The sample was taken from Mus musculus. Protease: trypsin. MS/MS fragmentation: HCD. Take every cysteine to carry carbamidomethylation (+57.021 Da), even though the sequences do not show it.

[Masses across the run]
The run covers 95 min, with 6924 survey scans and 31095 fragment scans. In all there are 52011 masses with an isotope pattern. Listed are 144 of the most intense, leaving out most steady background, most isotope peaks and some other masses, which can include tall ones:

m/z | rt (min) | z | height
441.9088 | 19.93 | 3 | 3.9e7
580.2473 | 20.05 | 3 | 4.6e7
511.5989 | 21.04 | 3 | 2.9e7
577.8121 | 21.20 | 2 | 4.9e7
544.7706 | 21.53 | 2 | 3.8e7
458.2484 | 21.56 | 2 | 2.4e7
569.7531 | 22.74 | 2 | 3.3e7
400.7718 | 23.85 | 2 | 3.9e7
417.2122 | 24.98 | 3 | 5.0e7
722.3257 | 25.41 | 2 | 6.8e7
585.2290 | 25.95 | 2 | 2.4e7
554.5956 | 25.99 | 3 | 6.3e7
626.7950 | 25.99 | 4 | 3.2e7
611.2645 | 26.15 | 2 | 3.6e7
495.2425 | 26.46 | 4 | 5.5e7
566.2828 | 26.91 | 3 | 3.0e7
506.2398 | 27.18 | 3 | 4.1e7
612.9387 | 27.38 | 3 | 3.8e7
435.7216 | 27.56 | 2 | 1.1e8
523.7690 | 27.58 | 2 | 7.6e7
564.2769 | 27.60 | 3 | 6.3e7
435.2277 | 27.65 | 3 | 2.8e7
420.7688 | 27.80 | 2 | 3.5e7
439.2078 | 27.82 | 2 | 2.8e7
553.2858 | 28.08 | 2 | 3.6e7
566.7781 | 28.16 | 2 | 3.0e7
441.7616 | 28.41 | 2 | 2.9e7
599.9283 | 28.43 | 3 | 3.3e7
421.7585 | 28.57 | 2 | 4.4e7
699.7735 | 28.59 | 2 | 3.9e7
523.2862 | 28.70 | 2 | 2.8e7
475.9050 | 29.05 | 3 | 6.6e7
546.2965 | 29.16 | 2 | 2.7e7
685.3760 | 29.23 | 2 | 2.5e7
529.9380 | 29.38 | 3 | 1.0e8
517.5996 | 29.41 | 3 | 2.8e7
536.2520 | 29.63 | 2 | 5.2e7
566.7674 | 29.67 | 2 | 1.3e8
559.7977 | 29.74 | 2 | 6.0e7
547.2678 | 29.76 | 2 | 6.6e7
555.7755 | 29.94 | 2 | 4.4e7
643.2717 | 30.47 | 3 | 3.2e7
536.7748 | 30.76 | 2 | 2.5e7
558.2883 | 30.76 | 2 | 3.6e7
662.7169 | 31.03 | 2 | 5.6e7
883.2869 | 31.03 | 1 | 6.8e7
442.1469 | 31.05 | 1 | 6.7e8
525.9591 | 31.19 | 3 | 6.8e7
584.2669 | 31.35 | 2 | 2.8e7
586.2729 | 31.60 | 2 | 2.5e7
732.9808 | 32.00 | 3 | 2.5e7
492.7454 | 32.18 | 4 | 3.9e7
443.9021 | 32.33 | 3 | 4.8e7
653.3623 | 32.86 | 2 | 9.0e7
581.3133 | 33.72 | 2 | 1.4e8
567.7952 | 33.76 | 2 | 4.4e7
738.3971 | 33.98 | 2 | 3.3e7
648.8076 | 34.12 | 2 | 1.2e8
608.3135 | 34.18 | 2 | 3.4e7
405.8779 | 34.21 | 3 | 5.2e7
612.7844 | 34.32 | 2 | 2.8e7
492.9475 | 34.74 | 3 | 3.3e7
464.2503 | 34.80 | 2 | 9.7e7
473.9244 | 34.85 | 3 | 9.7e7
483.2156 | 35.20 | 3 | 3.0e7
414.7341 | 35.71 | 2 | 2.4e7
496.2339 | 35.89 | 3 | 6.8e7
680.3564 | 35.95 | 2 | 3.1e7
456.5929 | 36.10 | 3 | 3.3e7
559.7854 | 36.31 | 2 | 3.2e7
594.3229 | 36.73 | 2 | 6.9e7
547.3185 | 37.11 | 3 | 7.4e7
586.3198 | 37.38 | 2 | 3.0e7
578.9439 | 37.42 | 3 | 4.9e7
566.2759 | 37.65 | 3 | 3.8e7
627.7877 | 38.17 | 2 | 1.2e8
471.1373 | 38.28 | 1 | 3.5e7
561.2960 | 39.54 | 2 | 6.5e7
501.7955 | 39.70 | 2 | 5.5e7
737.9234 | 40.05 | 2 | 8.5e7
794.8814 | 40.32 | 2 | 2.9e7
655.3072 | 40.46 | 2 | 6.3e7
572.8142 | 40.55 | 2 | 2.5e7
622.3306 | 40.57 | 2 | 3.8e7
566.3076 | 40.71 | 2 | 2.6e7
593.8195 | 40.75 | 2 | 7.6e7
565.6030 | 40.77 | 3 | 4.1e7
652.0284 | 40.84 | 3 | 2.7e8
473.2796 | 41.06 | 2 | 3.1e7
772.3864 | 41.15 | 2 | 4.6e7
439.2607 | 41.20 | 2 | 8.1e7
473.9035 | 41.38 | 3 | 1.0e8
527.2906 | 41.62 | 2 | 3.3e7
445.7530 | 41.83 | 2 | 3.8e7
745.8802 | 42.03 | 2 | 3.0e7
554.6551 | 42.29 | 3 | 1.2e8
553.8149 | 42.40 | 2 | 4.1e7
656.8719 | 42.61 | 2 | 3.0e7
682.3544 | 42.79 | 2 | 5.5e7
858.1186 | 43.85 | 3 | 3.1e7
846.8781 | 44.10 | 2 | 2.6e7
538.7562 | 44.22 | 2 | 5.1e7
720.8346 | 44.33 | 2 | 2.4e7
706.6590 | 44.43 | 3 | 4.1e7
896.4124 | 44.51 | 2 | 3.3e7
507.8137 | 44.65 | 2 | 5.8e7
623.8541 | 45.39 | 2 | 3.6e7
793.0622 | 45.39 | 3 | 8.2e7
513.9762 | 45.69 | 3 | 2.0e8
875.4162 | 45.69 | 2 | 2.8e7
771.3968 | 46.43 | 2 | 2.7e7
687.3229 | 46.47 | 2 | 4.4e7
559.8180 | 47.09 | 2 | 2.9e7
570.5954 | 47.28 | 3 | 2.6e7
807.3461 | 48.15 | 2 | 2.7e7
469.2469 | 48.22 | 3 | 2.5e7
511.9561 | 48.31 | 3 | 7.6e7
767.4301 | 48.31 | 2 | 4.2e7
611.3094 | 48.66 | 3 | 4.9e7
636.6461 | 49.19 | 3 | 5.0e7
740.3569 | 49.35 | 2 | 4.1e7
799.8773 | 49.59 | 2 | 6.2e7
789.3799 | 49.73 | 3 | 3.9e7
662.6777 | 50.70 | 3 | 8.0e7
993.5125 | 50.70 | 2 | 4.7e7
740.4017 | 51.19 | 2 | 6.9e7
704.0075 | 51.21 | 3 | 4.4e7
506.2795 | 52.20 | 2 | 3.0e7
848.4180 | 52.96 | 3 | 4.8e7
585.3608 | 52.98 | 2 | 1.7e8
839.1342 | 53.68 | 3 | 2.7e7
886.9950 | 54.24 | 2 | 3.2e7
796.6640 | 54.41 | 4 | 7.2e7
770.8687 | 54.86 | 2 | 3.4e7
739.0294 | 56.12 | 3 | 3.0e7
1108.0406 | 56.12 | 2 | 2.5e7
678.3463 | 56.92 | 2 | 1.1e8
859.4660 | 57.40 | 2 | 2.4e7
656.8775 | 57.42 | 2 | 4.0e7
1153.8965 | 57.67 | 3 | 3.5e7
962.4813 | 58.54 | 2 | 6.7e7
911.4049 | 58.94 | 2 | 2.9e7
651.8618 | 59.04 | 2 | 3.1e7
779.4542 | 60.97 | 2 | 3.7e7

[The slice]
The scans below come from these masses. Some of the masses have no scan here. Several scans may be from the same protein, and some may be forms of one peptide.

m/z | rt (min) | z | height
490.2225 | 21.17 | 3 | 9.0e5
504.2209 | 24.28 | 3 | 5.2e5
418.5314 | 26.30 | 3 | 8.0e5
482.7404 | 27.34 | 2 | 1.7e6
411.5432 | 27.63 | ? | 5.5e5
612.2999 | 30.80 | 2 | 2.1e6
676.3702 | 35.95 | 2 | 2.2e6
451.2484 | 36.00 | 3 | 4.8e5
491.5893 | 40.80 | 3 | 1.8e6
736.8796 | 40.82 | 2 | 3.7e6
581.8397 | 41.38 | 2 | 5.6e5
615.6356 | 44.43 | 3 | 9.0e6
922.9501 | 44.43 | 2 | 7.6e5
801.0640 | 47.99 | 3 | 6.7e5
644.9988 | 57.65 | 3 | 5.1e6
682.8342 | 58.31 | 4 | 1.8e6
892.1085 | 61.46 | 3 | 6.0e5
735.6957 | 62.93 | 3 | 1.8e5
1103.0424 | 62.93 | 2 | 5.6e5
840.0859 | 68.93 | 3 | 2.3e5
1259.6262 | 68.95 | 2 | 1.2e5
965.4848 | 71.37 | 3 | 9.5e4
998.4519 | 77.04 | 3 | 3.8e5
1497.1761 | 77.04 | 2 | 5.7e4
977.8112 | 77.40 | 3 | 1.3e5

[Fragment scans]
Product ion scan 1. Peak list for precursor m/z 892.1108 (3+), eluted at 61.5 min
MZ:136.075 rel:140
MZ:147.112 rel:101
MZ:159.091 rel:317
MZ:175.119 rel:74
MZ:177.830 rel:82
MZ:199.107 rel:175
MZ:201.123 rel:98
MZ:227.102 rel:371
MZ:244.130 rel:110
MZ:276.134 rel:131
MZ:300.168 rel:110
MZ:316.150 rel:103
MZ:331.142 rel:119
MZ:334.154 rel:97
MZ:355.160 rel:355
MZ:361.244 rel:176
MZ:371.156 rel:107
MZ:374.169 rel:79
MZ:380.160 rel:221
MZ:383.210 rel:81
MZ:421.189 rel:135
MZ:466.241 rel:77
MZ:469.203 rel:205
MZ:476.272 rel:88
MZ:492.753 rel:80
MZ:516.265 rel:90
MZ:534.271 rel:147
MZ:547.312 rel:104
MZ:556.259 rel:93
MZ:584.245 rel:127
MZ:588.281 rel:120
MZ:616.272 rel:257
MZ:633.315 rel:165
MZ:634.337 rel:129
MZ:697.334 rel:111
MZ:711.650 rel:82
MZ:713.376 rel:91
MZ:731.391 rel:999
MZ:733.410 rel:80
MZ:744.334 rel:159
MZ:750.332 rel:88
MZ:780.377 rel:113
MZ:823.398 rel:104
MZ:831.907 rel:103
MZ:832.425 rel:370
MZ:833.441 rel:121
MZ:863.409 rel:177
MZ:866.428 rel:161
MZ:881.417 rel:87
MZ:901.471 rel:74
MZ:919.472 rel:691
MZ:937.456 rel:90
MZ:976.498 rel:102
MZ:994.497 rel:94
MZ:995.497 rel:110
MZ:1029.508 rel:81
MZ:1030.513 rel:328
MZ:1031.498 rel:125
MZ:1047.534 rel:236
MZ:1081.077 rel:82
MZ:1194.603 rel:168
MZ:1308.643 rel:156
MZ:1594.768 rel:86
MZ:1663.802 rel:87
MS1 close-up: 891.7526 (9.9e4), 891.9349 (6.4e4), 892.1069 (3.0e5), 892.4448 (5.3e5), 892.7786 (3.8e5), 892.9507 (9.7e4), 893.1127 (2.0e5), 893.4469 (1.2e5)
Peak annotations: 147.112 (y1) | 361.244 (y3) | 476.272 (y4) | 547.312 (y5) | 634.337 (y6) | 731.391 (y7) | 832.425 (y8) | 919.472 (y9) | 1047.534 (y10) | 1194.603 (y11) | 1308.643 (y12) | 831.907 (y15^2) | 584.245 (b4) | 697.334 (b5) | 713.376 (y7-H2O) | 901.471 (y9-H2O) | 1029.508 (y10-H2O) | 1030.513 (y10-NH3) | 823.398 (y15-NH3^2) | 380.160 (b3-H2O) | 780.377 (b6-H2O) | 881.417 (b7-H2O) | 994.497 (b8-H2O) | 556.259 (a4) | 199.107 (int. TP) | 227.102 (int. PE) | 276.134 (int. FQ) | 300.168 (int. WL) | 334.154 (int. FW) | 355.160 (int. PEQ) | 371.156 (int. PSAD) | 421.189 (int. SFW) | 469.203 (int. PEQN) | 534.271 (int. SFWL) | 616.272 (int. PEQNF) | 744.334 (int. PEQNFQ) | 136.075 (Y immonium) | 159.091 (W immonium) | 995.497 (b8-H2O 13C)
Proposed peptide: YSFWLTTIPEQNFQSTPSADTLK, very high, 99%
From: Collagen alpha-2(IV) chain (Col4a2, P08122)

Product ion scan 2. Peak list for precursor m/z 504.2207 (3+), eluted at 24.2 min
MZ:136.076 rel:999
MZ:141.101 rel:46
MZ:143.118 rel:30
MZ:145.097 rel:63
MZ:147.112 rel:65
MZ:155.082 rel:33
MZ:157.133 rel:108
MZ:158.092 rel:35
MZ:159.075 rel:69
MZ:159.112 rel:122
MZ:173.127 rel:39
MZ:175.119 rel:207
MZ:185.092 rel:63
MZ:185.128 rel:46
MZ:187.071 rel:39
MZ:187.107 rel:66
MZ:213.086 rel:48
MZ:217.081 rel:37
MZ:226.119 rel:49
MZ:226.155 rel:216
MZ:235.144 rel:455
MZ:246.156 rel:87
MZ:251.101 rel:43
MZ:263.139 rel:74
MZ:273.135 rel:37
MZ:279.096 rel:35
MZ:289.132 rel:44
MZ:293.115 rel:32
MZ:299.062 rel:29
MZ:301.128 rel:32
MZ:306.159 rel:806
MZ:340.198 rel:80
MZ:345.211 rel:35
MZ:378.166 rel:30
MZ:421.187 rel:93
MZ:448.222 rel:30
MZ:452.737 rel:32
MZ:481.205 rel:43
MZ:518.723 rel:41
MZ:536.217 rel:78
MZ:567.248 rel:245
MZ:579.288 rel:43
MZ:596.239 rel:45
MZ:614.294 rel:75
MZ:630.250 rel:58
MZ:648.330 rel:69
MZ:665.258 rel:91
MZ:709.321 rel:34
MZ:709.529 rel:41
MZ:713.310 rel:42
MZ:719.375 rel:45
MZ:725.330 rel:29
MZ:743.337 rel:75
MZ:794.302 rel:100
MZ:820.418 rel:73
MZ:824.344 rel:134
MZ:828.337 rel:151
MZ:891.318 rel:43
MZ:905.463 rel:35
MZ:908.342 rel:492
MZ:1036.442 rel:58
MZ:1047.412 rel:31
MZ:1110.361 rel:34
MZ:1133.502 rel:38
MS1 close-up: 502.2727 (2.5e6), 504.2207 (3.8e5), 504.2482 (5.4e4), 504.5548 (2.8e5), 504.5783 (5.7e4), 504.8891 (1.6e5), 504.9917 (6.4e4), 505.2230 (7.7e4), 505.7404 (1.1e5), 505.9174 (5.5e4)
Peak annotations: 175.119 (y1) | 306.159 (y2) | 421.187 (y3) | 536.217 (y4) | 665.258 (y5) | 794.302 (y6) | 908.342 (y7) | 1036.442 (y8) | 518.723 (y8^2) | 1133.502 (y9) | 567.248 (y9^2) | 263.139 (b2) | 378.166 (b3) | 158.092 (y1-NH3) | 289.132 (y2-NH3) | 891.318 (y7-NH3) | 235.144 (a2) | 185.092 (int. DP-CO) | 213.086 (int. DP) | 226.155 (int. PK) | 251.101 (int. YD-CO) | 279.096 (int. YD) | 340.198 (int. PKN) | 713.310 (int. PKNEED) | 136.076 (Y immonium)
Proposed peptide: VYDPKNEEDDMR, very high, 99%
From: Nucleobindin-1 (Nucb1, Q02819)

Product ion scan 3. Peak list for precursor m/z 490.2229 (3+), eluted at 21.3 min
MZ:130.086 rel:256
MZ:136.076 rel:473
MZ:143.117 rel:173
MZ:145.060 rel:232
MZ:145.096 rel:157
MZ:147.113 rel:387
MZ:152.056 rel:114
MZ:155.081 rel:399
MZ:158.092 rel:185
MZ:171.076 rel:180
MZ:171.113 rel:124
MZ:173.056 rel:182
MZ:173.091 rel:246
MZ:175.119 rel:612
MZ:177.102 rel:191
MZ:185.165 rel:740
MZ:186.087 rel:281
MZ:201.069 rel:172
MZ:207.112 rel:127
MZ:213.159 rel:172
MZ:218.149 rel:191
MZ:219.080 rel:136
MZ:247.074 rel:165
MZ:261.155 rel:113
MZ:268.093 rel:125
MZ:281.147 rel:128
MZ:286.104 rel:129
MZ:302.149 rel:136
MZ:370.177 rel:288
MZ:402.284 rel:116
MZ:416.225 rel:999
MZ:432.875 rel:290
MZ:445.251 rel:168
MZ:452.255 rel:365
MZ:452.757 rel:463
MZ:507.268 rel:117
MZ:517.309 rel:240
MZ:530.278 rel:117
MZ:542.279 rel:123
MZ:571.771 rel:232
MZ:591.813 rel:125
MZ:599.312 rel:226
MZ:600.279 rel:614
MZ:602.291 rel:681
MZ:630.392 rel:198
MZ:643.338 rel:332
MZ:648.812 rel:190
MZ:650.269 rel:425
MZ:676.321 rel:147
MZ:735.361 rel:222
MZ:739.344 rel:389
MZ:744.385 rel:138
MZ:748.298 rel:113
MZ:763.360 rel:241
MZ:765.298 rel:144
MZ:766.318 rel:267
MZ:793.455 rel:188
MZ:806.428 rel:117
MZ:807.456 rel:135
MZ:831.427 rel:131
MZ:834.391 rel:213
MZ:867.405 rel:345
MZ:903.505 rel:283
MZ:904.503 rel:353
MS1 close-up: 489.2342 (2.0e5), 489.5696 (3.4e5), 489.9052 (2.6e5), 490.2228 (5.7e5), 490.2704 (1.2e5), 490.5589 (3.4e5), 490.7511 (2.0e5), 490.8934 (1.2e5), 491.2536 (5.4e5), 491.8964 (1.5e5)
Peak annotations: 175.119 (y1) | 416.225 (y4) | 602.291 (y6) | 739.344 (y7) | 370.177 (y7^2) | 867.405 (y9) | 571.771 (y11^2) | 600.279 (y12^2) | 648.812 (y13^2) | 432.875 (y13^3) | 173.056 (b2) | 158.092 (y1-NH3) | 302.149 (y3-NH3) | 145.060 (a2)
Proposed peptide: GDPGFQGAHGEPGSR, very high, 99%
From: Collagen alpha-2(IV) chain (Col4a2, P08122)

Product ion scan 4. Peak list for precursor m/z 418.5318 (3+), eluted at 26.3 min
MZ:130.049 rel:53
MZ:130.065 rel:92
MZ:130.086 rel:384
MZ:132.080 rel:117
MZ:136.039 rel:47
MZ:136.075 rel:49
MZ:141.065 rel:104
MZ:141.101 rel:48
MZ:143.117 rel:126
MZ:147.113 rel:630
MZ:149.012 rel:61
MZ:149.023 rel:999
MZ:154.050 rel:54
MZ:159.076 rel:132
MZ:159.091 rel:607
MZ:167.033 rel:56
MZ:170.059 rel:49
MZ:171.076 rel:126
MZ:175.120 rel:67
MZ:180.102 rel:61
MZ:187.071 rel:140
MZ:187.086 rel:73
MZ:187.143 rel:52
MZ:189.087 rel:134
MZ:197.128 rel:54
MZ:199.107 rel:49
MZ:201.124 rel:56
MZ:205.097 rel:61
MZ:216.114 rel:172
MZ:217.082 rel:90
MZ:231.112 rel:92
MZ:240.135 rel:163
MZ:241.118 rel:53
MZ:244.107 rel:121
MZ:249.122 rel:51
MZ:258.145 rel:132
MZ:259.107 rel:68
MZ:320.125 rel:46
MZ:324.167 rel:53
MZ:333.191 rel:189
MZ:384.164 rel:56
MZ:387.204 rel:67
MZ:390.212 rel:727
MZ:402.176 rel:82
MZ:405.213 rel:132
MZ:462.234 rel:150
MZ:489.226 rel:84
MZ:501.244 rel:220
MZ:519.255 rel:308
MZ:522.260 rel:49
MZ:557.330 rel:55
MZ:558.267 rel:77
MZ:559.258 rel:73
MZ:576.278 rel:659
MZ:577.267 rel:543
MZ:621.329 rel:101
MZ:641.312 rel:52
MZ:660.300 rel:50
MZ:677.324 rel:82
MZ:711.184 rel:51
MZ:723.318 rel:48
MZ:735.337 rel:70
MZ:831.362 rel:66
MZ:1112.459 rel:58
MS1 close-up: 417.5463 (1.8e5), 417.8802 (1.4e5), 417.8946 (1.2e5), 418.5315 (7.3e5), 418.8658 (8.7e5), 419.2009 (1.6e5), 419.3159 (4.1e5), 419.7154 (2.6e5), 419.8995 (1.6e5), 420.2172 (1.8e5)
Peak annotations: 147.113 (y1) | 333.191 (y2) | 390.212 (y3) | 519.255 (y4) | 576.278 (y5) | 677.324 (y6) | 258.145 (b2) | 405.213 (b3) | 462.234 (b4) | 577.267 (b5) | 735.337 (b7) | 130.086 (y1-NH3) | 501.244 (y4-H2O) | 558.267 (y5-H2O) | 831.362 (y8-H2O) | 240.135 (b2-H2O) | 241.118 (b2-NH3) | 387.204 (b3-H2O) | 660.300 (b6-H2O) | 141.065 (int. TG-H2O) | 159.076 (int. TG) | 187.071 (int. GE) | 189.087 (int. DT-CO) | 205.097 (int. FG) | 216.114 (int. GW-CO) | 217.082 (int. DT) | 244.107 (int. GW) | 320.125 (int. FGD) | 159.091 (W immonium)
Proposed peptide: KEFGDTGEGWK, very high, 99%
From: Nucleobindin-1 (Nucb1, Q02819)

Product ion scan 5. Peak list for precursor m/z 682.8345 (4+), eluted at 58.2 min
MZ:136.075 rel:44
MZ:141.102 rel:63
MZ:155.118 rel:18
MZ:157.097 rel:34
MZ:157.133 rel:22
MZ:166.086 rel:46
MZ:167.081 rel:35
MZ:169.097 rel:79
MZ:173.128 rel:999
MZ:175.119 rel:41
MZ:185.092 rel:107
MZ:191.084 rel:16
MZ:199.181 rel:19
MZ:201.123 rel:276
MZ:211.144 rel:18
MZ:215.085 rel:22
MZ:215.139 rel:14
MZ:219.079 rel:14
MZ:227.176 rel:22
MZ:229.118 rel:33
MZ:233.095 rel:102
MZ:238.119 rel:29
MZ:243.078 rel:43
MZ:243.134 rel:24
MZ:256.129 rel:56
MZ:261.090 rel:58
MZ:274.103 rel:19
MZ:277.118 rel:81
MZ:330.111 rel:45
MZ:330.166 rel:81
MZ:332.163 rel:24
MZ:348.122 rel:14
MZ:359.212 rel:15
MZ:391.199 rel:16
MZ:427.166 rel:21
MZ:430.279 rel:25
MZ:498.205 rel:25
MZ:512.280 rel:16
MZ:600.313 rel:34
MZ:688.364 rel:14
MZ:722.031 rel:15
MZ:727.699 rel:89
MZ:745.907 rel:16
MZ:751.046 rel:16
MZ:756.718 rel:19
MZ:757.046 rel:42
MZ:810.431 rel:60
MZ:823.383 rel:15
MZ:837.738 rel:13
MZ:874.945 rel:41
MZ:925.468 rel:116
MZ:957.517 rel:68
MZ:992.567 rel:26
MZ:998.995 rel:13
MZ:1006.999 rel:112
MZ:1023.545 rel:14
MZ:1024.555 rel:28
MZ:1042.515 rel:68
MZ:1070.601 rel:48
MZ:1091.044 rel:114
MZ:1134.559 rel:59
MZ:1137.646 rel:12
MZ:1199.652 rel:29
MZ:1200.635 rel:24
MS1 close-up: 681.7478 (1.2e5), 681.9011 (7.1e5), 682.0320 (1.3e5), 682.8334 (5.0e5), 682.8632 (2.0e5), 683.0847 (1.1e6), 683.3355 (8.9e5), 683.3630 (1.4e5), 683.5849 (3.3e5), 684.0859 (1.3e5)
Peak annotations: 175.119 (y1) | 430.279 (y4) | 688.364 (y6) | 745.907 (y12^2) | 874.945 (y14^2) | 925.468 (y15^2) | 1006.999 (y16^2) | 1042.515 (y17^2) | 1091.044 (y18^2) | 727.699 (y18^3) | 1134.559 (y19^2) | 201.123 (b2) | 330.166 (b3) | 173.128 (a2) | 141.102 (int. PA-CO) | 157.097 (int. SP-CO) | 167.081 (int. SP-H2O) | 169.097 (int. PA) | 185.092 (int. SP) | 191.084 (int. MS-CO) | 215.139 (int. EL-CO) | 219.079 (int. MS) | 229.118 (int. VE) | 233.095 (int. EM-CO) | 238.119 (int. SPA-H2O) | 243.078 (int. EM-H2O) | 243.134 (int. EL) | 256.129 (int. SPA) | 261.090 (int. EM) | 277.118 (int. FE) | 330.111 (int. EMS-H2O) | 332.163 (int. PAY) | 348.122 (int. EMS) | 136.075 (Y immonium)
Proposed peptide: TVEMSPAYTEEELKRFEEELAAR, very high, 99%
From: Nucleobindin-1 (Nucb1, Q02819)

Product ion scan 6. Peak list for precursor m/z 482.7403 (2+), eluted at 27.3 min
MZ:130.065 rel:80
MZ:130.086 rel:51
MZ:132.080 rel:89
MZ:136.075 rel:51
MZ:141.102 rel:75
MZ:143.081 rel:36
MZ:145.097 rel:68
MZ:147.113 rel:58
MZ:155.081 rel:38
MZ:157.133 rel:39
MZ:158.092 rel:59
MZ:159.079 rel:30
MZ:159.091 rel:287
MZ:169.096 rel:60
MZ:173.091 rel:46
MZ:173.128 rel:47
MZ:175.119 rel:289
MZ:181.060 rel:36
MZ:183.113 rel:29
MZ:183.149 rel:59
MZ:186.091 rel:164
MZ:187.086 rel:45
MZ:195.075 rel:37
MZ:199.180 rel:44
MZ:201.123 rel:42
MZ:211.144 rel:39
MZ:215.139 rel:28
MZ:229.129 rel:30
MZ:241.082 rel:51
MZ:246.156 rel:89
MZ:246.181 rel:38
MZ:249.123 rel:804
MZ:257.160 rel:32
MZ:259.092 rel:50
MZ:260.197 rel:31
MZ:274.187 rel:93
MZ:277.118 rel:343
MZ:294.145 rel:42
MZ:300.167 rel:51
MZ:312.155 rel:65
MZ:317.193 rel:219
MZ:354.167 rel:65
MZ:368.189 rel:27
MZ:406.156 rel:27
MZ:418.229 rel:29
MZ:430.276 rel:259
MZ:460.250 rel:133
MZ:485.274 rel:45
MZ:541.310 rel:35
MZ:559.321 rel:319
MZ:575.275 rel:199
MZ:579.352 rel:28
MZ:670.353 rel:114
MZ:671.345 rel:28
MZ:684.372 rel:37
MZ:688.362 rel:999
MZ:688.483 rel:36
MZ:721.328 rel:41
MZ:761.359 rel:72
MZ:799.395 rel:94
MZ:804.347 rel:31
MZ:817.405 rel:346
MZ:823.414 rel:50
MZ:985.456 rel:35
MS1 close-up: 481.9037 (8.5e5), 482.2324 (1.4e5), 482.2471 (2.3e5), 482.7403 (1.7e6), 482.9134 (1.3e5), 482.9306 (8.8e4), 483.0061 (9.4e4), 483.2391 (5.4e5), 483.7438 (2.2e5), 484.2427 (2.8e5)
Compared with scan 5, the neutral mass is about 1763.84 Da lighter. Shared peaks include that scan's y1, y4 and y6.
Peak annotations: 175.119 (y1) | 246.156 (y2) | 317.193 (y3) | 430.276 (y4) | 559.321 (y5) | 688.362 (y6) | 817.405 (y7) | 277.118 (b2) | 406.156 (b3) | 158.092 (y1-NH3) | 229.129 (y2-NH3) | 300.167 (y3-NH3) | 541.310 (y5-H2O) | 670.353 (y6-H2O) | 799.395 (y7-H2O) | 249.123 (a2) | 143.081 (int. AA) | 241.082 (int. EE-H2O) | 259.092 (int. EE)
Proposed peptide: FEEELAAR, very high, 99%
From: Nucleobindin-1 (Nucb1, Q02819)

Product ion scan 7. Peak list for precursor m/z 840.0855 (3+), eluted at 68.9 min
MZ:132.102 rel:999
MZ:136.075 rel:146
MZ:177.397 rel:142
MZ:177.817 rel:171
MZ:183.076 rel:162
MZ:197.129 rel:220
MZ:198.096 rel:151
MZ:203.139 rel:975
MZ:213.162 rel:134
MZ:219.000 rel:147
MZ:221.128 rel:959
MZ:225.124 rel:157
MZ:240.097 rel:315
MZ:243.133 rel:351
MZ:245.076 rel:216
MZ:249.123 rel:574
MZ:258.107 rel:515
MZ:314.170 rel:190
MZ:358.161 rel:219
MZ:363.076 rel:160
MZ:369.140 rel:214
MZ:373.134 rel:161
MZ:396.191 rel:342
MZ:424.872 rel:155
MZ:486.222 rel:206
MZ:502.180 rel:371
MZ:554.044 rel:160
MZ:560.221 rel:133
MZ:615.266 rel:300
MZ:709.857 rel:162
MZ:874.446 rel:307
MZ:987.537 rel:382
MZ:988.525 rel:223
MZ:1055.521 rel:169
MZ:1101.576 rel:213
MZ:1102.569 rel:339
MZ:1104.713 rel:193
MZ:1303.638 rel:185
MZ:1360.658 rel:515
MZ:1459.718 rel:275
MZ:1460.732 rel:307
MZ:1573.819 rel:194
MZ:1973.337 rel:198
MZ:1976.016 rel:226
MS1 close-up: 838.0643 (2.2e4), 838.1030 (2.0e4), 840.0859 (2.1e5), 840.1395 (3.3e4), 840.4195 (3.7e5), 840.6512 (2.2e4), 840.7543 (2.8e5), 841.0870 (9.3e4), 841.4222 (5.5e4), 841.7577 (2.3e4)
Peak annotations: 132.102 (y1) | 203.139 (y2) | 249.123 (b2) | 396.191 (b3) | 874.446 (b7) | 987.537 (b8) | 1101.576 (b9) | 1303.638 (b11) | 1360.658 (b12) | 1459.718 (b13) | 314.170 (y3-H2O) | 221.128 (a2) | 225.124 (int. EL-H2O) | 240.097 (int. EQ-H2O) | 243.133 (int. EL) | 245.076 (int. DE) | 258.107 (int. EQ) | 358.161 (int. LDE) | 373.134 (int. DEQ) | 486.222 (int. LDEQ) | 502.180 (int. DEQE) | 1460.732 (b13 13C)
Proposed peptide: TFFILHDINSDGVLDEQELEAL, high, 90%
From: Nucleobindin-1 (Nucb1, Q02819)

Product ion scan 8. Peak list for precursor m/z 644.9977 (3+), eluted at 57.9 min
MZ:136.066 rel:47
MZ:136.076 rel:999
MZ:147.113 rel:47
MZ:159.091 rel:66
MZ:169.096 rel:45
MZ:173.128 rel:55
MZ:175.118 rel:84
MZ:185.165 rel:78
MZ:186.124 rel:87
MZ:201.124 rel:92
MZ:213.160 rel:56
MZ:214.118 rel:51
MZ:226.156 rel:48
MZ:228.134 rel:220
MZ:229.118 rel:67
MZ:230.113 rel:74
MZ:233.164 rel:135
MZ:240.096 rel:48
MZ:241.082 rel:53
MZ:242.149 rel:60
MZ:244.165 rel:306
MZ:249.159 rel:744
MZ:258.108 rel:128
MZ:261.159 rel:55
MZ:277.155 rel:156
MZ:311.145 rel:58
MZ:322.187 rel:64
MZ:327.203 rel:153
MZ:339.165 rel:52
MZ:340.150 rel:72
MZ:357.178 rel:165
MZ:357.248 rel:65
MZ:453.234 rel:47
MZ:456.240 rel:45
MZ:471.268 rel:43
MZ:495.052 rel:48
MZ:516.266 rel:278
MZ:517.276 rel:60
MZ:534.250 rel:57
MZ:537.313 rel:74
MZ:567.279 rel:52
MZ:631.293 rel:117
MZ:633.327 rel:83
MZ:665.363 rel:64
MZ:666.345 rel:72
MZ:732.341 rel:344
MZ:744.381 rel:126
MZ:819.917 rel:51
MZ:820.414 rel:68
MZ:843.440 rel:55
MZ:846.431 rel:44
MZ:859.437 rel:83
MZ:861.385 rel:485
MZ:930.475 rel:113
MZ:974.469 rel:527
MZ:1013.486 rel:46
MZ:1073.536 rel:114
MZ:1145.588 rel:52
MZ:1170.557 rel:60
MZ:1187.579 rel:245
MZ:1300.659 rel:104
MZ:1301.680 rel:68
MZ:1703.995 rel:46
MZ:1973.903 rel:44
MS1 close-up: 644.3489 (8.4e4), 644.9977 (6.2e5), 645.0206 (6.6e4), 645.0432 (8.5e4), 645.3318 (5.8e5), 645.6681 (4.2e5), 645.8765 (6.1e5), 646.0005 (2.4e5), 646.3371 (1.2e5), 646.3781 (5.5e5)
Peak annotations: 175.118 (y1) | 322.187 (y2) | 516.266 (y4) | 631.293 (y5) | 732.341 (y6) | 861.385 (y7) | 974.469 (y8) | 1073.536 (y9) | 1187.579 (y10) | 1300.659 (y11) | 277.155 (b2) | 534.250 (b4) | 633.327 (b5) | 1170.557 (y10-NH3) | 819.917 (y14-H2O^2) | 820.414 (y14-NH3^2) | 249.159 (a2) | 185.165 (int. VI-CO) | 186.124 (int. NV-CO) | 201.124 (int. EV-CO) | 213.160 (int. VI) | 214.118 (int. NV) | 228.134 (int. IN) | 229.118 (int. EV) | 230.113 (int. QE-CO) | 240.096 (int. QE-H2O) | 242.149 (int. LQ) | 258.108 (int. QE) | 327.203 (int. VIN) | 339.165 (int. QEV-H2O) | 357.178 (int. QEV) | 136.076 (Y immonium)
Proposed peptide: YLQEVINVLETDGHFR, very high, 99%
From: Nucleobindin-1 (Nucb1, Q02819)

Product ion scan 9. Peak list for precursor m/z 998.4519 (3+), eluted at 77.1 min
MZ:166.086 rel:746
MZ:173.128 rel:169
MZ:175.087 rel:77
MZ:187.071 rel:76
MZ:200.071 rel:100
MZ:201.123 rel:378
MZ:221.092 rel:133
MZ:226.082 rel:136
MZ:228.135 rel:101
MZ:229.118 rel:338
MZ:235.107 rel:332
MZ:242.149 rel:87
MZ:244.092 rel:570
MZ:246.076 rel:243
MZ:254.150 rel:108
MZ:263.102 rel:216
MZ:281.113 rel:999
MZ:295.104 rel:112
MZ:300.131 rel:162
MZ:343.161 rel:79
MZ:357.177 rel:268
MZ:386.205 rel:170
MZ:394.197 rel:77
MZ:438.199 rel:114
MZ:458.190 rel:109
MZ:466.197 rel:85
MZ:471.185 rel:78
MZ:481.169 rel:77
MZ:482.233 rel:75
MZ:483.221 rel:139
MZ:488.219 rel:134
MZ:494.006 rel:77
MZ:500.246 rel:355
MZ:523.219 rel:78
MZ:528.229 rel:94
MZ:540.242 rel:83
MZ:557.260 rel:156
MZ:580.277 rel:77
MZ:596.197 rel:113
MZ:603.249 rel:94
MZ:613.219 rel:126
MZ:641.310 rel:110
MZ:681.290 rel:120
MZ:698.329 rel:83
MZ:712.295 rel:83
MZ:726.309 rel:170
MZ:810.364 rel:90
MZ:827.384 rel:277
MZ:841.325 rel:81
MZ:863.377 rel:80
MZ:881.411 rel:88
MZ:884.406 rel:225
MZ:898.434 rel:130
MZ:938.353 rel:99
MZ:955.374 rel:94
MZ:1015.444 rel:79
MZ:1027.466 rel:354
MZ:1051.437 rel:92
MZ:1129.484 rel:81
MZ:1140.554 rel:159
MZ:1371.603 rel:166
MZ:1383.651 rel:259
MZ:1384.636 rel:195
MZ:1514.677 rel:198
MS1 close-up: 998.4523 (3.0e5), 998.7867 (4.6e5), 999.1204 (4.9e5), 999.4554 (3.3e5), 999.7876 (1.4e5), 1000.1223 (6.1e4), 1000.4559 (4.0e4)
Peak annotations: 166.086 (y1) | 281.113 (y2) | 394.197 (y3) | 201.123 (b2) | 386.205 (b4) | 500.246 (b5) | 827.384 (b8) | 898.434 (b9) | 1027.466 (b10) | 1140.554 (b11) | 1383.651 (b13) | 1514.677 (b14) | 263.102 (y2-H2O) | 482.233 (b5-H2O) | 483.221 (b5-NH3) | 580.277 (b6-NH3) | 810.364 (b8-NH3) | 173.128 (a2) | 187.071 (int. DA) | 228.135 (int. IN) | 229.118 (int. EV) | 242.149 (int. LQ) | 244.092 (int. QD) | 300.131 (int. GQN) | 343.161 (int. NEV) | 357.177 (int. LQD) | 458.190 (int. NEVD) | 488.219 (int. LQDM) | 528.229 (int. PTEAE) | 641.310 (int. PTEAEL)
Proposed peptide: SLGQNPTEAELQDMINEVDADGNGTIDF, high, 90%
From: Calmodulin-1 (Calm1, P0DP26)

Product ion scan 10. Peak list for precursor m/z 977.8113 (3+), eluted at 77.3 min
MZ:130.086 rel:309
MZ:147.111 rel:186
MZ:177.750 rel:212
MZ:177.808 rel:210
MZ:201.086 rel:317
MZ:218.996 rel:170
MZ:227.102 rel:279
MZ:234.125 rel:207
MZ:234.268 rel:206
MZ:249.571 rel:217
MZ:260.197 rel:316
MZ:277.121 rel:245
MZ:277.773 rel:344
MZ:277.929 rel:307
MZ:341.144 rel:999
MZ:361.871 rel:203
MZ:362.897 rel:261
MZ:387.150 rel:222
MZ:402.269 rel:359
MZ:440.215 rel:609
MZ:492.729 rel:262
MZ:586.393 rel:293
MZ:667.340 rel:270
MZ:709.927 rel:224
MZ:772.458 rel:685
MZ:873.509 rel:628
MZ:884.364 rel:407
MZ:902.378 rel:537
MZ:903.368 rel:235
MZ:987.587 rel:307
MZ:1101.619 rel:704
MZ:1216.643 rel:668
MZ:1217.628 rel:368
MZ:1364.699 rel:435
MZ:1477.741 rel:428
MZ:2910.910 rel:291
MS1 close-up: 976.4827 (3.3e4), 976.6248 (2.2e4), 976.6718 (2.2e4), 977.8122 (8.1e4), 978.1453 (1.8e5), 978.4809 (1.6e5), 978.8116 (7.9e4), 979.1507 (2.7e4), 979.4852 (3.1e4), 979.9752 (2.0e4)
Peak annotations: 147.111 (y1) | 260.197 (y2) | 402.269 (y4) | 586.393 (y6) | 772.458 (y8) | 873.509 (y9) | 1101.619 (y11) | 1216.643 (y12) | 1477.741 (y14) | 201.086 (b2) | 902.378 (b9) | 130.086 (y1-NH3) | 884.364 (b9-H2O) | 227.102 (int. PE) | 341.144 (int. PEN) | 387.150 (int. VGDD) | 440.215 (int. VPEN) | 667.340 (int. PENVLN)
Proposed peptide: EAVGDDESVPENVLNFDDLTADALAALK, high, 90%
From: Serine--tRNA ligase, cytoplasmic (Sars1, P26638)

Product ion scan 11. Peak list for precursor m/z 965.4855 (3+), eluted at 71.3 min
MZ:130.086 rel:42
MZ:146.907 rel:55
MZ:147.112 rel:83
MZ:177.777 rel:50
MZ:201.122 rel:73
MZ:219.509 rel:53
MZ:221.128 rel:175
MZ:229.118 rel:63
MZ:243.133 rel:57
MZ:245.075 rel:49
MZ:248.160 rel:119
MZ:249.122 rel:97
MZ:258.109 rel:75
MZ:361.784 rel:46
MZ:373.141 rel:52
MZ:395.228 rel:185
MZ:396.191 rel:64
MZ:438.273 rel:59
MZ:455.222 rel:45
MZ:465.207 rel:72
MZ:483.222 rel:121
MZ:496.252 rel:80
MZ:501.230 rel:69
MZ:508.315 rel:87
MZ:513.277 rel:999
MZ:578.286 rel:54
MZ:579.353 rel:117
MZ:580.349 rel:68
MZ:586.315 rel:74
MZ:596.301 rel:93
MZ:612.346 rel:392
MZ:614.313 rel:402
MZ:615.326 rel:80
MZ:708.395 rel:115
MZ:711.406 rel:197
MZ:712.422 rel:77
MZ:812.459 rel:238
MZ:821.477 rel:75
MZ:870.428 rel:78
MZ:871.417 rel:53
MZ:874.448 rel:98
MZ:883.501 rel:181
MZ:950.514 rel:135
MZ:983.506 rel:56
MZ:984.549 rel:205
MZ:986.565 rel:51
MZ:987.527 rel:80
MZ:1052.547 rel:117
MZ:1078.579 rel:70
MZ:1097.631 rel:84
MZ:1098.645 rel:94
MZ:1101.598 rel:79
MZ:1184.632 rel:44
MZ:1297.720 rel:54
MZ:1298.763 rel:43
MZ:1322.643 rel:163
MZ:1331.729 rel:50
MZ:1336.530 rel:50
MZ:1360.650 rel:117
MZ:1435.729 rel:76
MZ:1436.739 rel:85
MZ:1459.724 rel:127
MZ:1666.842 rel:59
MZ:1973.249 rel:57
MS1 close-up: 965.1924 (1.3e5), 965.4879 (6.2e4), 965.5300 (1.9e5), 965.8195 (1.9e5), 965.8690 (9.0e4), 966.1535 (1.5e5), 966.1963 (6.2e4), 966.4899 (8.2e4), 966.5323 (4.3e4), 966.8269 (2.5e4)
Relative to scan 7, this peptide measures about 376.20 Da heavier. Shared peaks include scan 7's b2, b3, b7, b8, b12 and b13. Moved by the same mass: scan 7's y1 to 508.315 (y4 here), y2 to 579.353 (y5 here).
Peak annotations: 147.112 (y1) | 248.160 (y2) | 395.228 (y3) | 508.315 (y4) | 579.353 (y5) | 708.395 (y6) | 821.477 (y7) | 950.514 (y8) | 1078.579 (y9) | 1322.643 (y11) | 1435.729 (y12) | 249.122 (b2) | 396.191 (b3) | 874.448 (b7) | 987.527 (b8) | 1360.650 (b12) | 1459.724 (b13) | 130.086 (y1-NH3) | 221.128 (a2) | 1436.739 (y12 13C)
Proposed peptide: TFFILHDINSDGVLDEQELEALFTK, very high, 99%
From: Nucleobindin-1 (Nucb1, Q02819)
Probably co-isolated: VGSAADIPINISETDLSLLTATVVPPSGR, charge 3, m/z 965.19; its peaks: 501.230 (b6) | 513.277 (y5) | 612.346 (y6) | 614.313 (b7) | 812.459 (y8) | 883.501 (y9) | 984.549 (y10) | 1097.631 (y11)

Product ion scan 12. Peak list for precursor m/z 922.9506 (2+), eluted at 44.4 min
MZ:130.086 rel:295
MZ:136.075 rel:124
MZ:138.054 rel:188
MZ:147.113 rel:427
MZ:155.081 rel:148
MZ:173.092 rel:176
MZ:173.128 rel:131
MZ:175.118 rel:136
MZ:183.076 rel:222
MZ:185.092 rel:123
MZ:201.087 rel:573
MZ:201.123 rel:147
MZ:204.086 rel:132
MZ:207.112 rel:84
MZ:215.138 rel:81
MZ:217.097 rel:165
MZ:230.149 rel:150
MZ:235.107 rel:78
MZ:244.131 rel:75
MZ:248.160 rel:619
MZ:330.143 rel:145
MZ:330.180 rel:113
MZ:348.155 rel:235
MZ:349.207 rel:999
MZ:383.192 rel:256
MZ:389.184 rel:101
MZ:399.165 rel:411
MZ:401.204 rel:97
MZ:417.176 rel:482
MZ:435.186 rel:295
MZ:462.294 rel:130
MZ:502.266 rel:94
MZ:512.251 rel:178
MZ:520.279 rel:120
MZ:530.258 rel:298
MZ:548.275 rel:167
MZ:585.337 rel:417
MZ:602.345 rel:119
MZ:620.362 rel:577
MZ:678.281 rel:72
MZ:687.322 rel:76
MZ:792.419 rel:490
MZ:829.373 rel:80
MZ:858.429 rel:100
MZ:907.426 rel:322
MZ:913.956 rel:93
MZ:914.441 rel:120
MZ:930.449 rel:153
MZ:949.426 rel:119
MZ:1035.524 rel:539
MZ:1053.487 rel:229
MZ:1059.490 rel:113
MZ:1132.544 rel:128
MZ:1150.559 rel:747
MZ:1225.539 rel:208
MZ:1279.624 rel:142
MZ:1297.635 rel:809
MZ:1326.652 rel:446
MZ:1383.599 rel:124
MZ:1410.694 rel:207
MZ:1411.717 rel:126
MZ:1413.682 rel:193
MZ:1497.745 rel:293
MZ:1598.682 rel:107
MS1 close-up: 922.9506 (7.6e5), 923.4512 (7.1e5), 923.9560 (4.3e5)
Peak annotations: 147.113 (y1) | 248.160 (y2) | 349.207 (y3) | 462.294 (y4) | 620.362 (y6) | 792.419 (y8) | 907.426 (y9) | 1035.524 (y10) | 1150.559 (y11) | 1297.635 (y12) | 1410.694 (y13) | 1497.745 (y14) | 858.429 (y16^2) | 201.087 (b2) | 348.155 (b3) | 435.186 (b4) | 548.275 (b5) | 1053.487 (b9) | 1225.539 (b11) | 1383.599 (b13) | 130.086 (y1-NH3) | 230.149 (y2-H2O) | 602.345 (y6-H2O) | 1132.544 (y11-H2O) | 1279.624 (y12-H2O) | 183.076 (b2-H2O) | 330.143 (b3-H2O) | 417.176 (b4-H2O) | 530.258 (b5-H2O) | 173.092 (a2) | 520.279 (a5) | 913.956 (prec-H2O^2) | 914.441 (prec-NH3^2) | 173.128 (int. SL-CO) | 201.123 (int. SL) | 207.112 (int. FS-CO) | 215.138 (int. TI) | 217.097 (int. FS-H2O) | 235.107 (int. FS) | 244.131 (int. DK)
Proposed peptide: EAFSLFDKDGDGTITTK, very high, 99%
From: Calmodulin-1 (Calm1, P0DP26)

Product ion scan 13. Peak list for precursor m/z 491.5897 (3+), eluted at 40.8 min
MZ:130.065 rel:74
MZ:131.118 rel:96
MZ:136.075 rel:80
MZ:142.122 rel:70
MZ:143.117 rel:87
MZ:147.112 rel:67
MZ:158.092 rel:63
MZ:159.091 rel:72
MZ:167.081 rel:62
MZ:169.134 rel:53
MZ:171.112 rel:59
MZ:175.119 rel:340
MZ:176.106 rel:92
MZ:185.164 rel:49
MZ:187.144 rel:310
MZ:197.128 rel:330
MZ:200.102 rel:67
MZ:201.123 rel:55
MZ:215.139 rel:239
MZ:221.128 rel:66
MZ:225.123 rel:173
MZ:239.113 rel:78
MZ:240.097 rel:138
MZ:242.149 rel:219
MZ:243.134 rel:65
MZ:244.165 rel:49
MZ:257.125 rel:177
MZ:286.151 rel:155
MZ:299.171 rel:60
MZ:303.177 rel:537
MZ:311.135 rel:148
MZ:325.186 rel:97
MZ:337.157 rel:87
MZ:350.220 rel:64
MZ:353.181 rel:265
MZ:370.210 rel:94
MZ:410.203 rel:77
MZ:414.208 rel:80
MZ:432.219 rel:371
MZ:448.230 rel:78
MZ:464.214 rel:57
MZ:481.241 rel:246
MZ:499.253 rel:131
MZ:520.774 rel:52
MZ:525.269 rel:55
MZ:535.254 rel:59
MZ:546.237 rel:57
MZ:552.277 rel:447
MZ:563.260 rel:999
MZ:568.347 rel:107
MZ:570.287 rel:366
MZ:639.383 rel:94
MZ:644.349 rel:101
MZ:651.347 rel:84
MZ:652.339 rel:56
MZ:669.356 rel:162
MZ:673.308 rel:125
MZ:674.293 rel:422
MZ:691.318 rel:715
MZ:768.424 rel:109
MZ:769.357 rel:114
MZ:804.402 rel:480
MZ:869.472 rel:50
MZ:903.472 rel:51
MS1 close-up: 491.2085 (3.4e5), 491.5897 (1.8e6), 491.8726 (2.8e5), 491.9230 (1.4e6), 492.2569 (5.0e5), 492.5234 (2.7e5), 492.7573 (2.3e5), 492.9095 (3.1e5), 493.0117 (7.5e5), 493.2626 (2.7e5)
Peak annotations: 175.119 (y1) | 303.177 (y2) | 432.219 (y3) | 563.260 (y4) | 691.318 (y5) | 804.402 (y6) | 903.472 (y7) | 243.134 (b2) | 499.253 (b4) | 570.287 (b5) | 669.356 (b6) | 158.092 (y1-NH3) | 286.151 (y2-NH3) | 414.208 (y3-H2O) | 546.237 (y4-NH3) | 673.308 (y5-H2O) | 674.293 (y5-NH3) | 337.157 (y5-H2O^2) | 225.123 (b2-H2O) | 353.181 (b3-H2O) | 481.241 (b4-H2O) | 552.277 (b5-H2O) | 651.347 (b6-H2O) | 215.139 (a2) | 143.117 (int. AV-CO) | 171.112 (int. AV) | 200.102 (int. QA) | 242.149 (int. LQ) | 257.125 (int. QQ) | 299.171 (int. QAV) | 370.210 (int. LQQ)
Proposed peptide: ELQQAVLQMEQR, very high, 99%
From: Nucleobindin-1 (Nucb1, Q02819)

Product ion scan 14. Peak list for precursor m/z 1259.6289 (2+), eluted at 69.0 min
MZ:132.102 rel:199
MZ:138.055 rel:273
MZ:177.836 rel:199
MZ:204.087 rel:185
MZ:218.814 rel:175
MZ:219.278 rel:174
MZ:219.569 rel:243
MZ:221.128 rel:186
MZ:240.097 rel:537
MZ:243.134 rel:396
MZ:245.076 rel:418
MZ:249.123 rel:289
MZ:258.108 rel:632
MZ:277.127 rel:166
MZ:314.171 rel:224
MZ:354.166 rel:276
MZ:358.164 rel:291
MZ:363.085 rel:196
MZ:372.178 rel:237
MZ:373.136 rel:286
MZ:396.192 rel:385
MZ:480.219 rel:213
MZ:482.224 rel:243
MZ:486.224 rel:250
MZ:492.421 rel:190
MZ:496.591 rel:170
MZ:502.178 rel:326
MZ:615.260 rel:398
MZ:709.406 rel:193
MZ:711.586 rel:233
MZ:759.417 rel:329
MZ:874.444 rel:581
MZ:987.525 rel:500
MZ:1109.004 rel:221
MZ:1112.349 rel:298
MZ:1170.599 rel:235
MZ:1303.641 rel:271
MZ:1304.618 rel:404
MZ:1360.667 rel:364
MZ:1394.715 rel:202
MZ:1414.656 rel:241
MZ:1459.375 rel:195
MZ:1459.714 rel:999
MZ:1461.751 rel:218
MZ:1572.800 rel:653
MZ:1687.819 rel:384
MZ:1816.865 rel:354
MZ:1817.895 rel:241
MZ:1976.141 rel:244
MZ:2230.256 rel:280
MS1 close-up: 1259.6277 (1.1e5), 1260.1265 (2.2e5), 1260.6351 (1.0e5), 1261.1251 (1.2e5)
The same neutral mass as scan 7, at another charge and at about the same time. The peaks in common include that scan's b2, b3, b7, b8, b11, b12, b13 and y1.
Peak annotations: 132.102 (y1) | 249.123 (b2) | 396.192 (b3) | 759.417 (b6) | 874.444 (b7) | 987.525 (b8) | 1303.641 (b11) | 1360.667 (b12) | 1459.714 (b13) | 1572.800 (b14) | 1687.819 (b15) | 1816.865 (b16) | 314.171 (y3-H2O) | 1170.599 (b10-H2O) | 221.128 (a2) | 354.166 (int. ELE-H2O) | 372.178 (int. ELE) | 373.136 (int. DEQ) | 480.219 (int. HDIN) | 502.178 (int. DEQE)
Proposed peptide: TFFILHDINSDGVLDEQELEAL, very high, 99%
From: Nucleobindin-1 (Nucb1, Q02819)

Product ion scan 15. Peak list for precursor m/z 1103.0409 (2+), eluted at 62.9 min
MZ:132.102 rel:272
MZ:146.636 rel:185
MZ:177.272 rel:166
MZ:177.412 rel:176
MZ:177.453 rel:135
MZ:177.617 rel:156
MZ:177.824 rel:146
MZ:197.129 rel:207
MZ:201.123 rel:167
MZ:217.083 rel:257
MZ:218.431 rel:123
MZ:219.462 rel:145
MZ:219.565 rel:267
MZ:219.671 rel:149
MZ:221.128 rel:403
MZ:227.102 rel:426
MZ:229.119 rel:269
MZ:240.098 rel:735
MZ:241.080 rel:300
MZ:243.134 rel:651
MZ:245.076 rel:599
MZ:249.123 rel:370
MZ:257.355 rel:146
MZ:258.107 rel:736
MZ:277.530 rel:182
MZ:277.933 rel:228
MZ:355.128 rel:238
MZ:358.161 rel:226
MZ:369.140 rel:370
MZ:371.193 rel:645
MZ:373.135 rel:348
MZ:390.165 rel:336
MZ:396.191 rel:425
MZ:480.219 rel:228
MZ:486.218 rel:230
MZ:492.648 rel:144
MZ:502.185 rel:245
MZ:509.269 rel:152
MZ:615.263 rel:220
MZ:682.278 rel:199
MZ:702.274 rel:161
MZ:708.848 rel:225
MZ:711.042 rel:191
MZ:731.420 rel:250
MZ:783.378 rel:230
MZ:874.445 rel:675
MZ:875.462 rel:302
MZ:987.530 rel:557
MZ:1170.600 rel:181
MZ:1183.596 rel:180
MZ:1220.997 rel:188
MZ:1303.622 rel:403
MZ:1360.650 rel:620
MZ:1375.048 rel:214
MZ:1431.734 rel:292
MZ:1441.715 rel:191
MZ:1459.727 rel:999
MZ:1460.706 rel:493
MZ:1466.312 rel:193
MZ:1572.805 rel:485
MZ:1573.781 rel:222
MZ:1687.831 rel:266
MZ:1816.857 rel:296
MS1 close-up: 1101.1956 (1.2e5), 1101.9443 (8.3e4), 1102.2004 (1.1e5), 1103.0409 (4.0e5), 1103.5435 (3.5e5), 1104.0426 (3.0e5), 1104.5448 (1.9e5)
Compared with scan 7, this peptide measures about 313.17 Da lighter. Shared peaks include scan 7's b2, b3, b7, b8, b11, b12, b13 and y1.
Peak annotations: 132.102 (y1) | 249.123 (b2) | 396.191 (b3) | 509.269 (b4) | 874.445 (b7) | 987.530 (b8) | 1303.622 (b11) | 1360.650 (b12) | 1459.727 (b13) | 1572.805 (b14) | 1687.831 (b15) | 1816.857 (b16) | 243.134 (y2-H2O) | 371.193 (y3-H2O) | 615.263 (y5-H2O) | 1170.600 (b10-H2O) | 1441.715 (b13-H2O) | 221.128 (a2) | 201.123 (int. DI-CO) | 217.083 (int. DE-CO) | 229.119 (int. DI) | 240.098 (int. EQ-H2O) | 245.076 (int. DE) | 258.107 (int. EQ) | 358.161 (int. LDE) | 373.135 (int. DEQ) | 480.219 (int. HDIN) | 486.218 (int. LDEQ)
Proposed peptide: TFFILHDINSDGVLDEQEL, very high, 99%
From: Nucleobindin-1 (Nucb1, Q02819)

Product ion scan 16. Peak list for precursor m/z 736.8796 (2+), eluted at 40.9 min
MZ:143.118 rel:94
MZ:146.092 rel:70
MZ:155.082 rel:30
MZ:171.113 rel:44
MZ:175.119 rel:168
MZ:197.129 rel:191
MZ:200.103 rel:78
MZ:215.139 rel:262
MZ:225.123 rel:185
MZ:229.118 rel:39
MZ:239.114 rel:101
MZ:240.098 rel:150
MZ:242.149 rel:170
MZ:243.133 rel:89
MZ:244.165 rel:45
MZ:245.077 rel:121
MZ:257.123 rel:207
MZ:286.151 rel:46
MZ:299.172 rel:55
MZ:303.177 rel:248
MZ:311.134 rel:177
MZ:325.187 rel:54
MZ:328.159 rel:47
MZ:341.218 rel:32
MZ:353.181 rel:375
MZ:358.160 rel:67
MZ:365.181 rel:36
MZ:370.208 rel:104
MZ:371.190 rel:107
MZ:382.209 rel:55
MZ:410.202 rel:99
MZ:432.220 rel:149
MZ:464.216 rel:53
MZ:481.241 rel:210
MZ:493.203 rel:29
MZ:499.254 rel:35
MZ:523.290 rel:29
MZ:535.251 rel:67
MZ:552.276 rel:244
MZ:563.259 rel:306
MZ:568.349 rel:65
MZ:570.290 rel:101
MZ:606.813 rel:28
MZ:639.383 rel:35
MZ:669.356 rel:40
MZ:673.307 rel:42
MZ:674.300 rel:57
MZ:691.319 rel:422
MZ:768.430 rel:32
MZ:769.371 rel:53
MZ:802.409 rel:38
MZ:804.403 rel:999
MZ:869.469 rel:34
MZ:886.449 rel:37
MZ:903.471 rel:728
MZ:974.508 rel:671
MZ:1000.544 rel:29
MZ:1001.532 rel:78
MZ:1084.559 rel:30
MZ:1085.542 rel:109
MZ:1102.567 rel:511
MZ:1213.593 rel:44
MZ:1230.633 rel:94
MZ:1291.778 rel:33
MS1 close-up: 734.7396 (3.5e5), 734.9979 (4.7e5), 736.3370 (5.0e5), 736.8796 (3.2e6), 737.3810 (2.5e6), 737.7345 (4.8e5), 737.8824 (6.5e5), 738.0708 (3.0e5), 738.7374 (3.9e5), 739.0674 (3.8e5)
Same neutral mass as scan 13, at another charge and at about the same time. Recurring here: scan 13's b6, y1, y2, y3, y4, y5, y6 and y7.
Peak annotations: 175.119 (y1) | 303.177 (y2) | 432.220 (y3) | 563.259 (y4) | 691.319 (y5) | 804.403 (y6) | 903.471 (y7) | 974.508 (y8) | 1102.567 (y9) | 1230.633 (y10) | 243.133 (b2) | 371.190 (b3) | 499.254 (b4) | 570.290 (b5) | 669.356 (b6) | 286.151 (y2-NH3) | 673.307 (y5-H2O) | 886.449 (y7-NH3) | 1084.559 (y9-H2O) | 1085.542 (y9-NH3) | 1213.593 (y10-NH3) | 606.813 (y10-H2O^2) | 225.123 (b2-H2O) | 353.181 (b3-H2O) | 481.241 (b4-H2O) | 552.276 (b5-H2O) | 215.139 (a2) | 143.118 (int. AV-CO) | 171.113 (int. AV) | 200.103 (int. QA) | 242.149 (int. LQ) | 257.123 (int. QQ) | 299.172 (int. QAV) | 328.159 (int. QQA) | 341.218 (int. VLQ) | 370.208 (int. LQQ)
Proposed peptide: ELQQAVLQMEQR, very high, 99%
From: Nucleobindin-1 (Nucb1, Q02819)

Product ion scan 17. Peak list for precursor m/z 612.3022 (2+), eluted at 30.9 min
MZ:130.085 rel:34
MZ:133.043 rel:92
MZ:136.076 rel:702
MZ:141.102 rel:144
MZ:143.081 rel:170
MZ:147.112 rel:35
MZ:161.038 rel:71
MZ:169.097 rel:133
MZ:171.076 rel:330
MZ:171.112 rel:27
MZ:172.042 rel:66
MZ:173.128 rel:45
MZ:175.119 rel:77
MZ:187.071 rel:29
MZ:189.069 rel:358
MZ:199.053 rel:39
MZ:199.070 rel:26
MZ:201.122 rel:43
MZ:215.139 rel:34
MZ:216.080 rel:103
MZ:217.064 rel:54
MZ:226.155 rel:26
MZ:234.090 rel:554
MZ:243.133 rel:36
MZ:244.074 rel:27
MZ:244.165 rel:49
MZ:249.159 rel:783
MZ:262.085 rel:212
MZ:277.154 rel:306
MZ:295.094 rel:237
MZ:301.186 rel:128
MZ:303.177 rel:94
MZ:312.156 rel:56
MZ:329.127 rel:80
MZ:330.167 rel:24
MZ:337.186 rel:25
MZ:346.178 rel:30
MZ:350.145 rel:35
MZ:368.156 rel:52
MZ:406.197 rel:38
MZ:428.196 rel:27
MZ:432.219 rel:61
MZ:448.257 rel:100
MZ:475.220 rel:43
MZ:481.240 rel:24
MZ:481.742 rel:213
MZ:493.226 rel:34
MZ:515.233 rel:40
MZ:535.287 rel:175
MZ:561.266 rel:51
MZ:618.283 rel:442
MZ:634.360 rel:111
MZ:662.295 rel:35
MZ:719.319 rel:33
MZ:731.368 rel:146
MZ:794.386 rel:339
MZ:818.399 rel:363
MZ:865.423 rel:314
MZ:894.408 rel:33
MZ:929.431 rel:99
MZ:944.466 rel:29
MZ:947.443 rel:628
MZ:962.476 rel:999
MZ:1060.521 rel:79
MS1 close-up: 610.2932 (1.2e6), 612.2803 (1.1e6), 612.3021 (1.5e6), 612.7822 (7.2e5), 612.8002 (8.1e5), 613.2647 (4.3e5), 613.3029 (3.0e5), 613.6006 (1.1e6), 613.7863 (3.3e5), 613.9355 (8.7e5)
Peak annotations: 175.119 (y1) | 303.177 (y2) | 432.219 (y3) | 561.266 (y4) | 618.283 (y5) | 731.368 (y6) | 818.399 (y7) | 947.443 (y8) | 1060.521 (y9) | 277.154 (b2) | 406.197 (b3) | 493.226 (b4) | 929.431 (y8-H2O) | 475.220 (b4-H2O) | 249.159 (a2) | 171.112 (int. LG) | 173.128 (int. SL-CO) | 187.071 (int. GE) | 201.122 (int. SL) | 215.139 (int. LE-CO) | 243.133 (int. LE) | 312.156 (int. LES-H2O) | 330.167 (int. LES) | 136.076 (Y immonium)
Proposed peptide: YLESLGEEQR, very high, 99%
From: Nucleobindin-1 (Nucb1, Q02819)

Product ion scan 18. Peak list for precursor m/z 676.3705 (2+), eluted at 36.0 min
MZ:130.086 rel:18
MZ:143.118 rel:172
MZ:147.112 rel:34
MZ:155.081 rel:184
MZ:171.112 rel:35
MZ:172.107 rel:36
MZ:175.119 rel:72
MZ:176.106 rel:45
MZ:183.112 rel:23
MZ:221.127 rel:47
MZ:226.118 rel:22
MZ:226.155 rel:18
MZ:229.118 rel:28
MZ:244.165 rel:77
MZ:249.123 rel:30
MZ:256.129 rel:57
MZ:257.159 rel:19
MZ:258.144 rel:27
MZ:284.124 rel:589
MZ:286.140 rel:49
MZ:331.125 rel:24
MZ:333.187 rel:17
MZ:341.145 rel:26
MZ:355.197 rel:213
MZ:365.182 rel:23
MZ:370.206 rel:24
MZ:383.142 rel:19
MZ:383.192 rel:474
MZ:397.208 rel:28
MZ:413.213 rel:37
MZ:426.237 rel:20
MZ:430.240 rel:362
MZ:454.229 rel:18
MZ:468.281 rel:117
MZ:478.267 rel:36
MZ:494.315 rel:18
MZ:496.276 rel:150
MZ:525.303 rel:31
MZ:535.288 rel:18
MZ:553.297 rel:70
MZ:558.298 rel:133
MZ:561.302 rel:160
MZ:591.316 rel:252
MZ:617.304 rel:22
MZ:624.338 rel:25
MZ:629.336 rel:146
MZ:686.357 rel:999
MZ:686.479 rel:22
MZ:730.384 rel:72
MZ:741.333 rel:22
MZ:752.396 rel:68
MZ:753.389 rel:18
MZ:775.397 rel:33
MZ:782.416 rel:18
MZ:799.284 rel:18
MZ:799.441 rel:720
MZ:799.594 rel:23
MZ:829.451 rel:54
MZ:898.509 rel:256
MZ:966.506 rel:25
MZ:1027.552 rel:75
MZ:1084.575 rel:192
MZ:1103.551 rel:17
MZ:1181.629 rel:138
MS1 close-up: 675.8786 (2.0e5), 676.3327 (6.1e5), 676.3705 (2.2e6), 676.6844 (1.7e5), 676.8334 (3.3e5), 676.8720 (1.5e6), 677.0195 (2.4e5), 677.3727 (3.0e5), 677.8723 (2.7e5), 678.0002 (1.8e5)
Peak annotations: 175.119 (y1) | 333.187 (y3) | 430.240 (y4) | 558.298 (y5) | 629.336 (y6) | 686.357 (y7) | 799.441 (y8) | 898.509 (y9) | 1027.552 (y10) | 1084.575 (y11) | 1181.629 (y12) | 591.316 (y12^2) | 171.112 (b2) | 454.229 (b5) | 553.297 (b6) | 413.213 (y4-NH3) | 782.416 (y8-NH3) | 535.288 (b6-H2O) | 143.118 (a2) | 426.237 (a5) | 525.303 (a6) | 155.081 (int. PG) | 226.118 (int. QP) | 229.118 (int. EV) | 256.129 (int. PGT) | 284.124 (int. PGE) | 286.140 (int. GEV) | 370.206 (int. LGAQ) | 383.192 (int. PGEV) | 397.208 (int. IPGE) | 496.276 (int. PGEVL)
Proposed peptide: GIPGEVLGAQPGTR, very high, 99%
From: Collagen alpha-2(IV) chain (Col4a2, P08122)

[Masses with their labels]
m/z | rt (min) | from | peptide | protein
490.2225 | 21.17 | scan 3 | GDPGFQGAHGEPGSR | Col4a2
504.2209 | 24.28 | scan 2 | VYDPKNEEDDMR | Nucb1
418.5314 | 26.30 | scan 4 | KEFGDTGEGWK | Nucb1
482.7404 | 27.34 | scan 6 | FEEELAAR | Nucb1
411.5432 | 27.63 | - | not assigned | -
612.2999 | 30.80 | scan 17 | YLESLGEEQR | Nucb1
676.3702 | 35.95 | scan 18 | GIPGEVLGAQPGTR | Col4a2
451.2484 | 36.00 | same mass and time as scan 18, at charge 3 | GIPGEVLGAQPGTR | Col4a2
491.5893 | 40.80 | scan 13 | ELQQAVLQMEQR | Nucb1
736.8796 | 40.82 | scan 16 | ELQQAVLQMEQR | Nucb1
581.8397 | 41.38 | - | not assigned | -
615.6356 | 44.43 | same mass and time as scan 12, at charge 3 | EAFSLFDKDGDGTITTK | Calm1
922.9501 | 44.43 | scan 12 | EAFSLFDKDGDGTITTK | Calm1
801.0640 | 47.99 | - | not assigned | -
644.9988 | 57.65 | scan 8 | YLQEVINVLETDGHFR | Nucb1
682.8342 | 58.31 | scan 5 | TVEMSPAYTEEELKRFEEELAAR | Nucb1
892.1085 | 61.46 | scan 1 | YSFWLTTIPEQNFQSTPSADTLK | Col4a2
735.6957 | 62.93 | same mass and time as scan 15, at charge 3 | TFFILHDINSDGVLDEQEL | Nucb1
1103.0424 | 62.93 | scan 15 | TFFILHDINSDGVLDEQEL | Nucb1
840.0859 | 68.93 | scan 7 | TFFILHDINSDGVLDEQELEAL | Nucb1
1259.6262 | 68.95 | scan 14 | TFFILHDINSDGVLDEQELEAL | Nucb1
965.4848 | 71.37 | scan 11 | TFFILHDINSDGVLDEQELEALFTK | Nucb1
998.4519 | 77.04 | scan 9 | SLGQNPTEAELQDMINEVDADGNGTIDF | Calm1
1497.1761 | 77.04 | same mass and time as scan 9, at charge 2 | SLGQNPTEAELQDMINEVDADGNGTIDF | Calm1
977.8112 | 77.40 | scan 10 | EAVGDDESVPENVLNFDDLTADALAALK | Sars1

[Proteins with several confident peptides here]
- Scans 1, 3 and 18: 3 peptides of Collagen alpha-2(IV) chain (Col4a2, P08122). These scans cover residues 361-375, 766-779 and 1667-1689 of its 1707 residues.
- Scans 2, 4, 5, 6, 7, 8, 11, 13, 14, 15, 16 and 17: 10 peptides of Nucleobindin-1 (Nucb1, Q02819). These scans cover residues 53-68, 189-198, 246-270, 275-286, 323-356 and 387-398 of its 459 residues.
- Scans 9 and 12: 2 peptides of Calmodulin-1 (Calm1, P0DP26). These scans cover residues 15-31 and 39-66 of its 149 residues.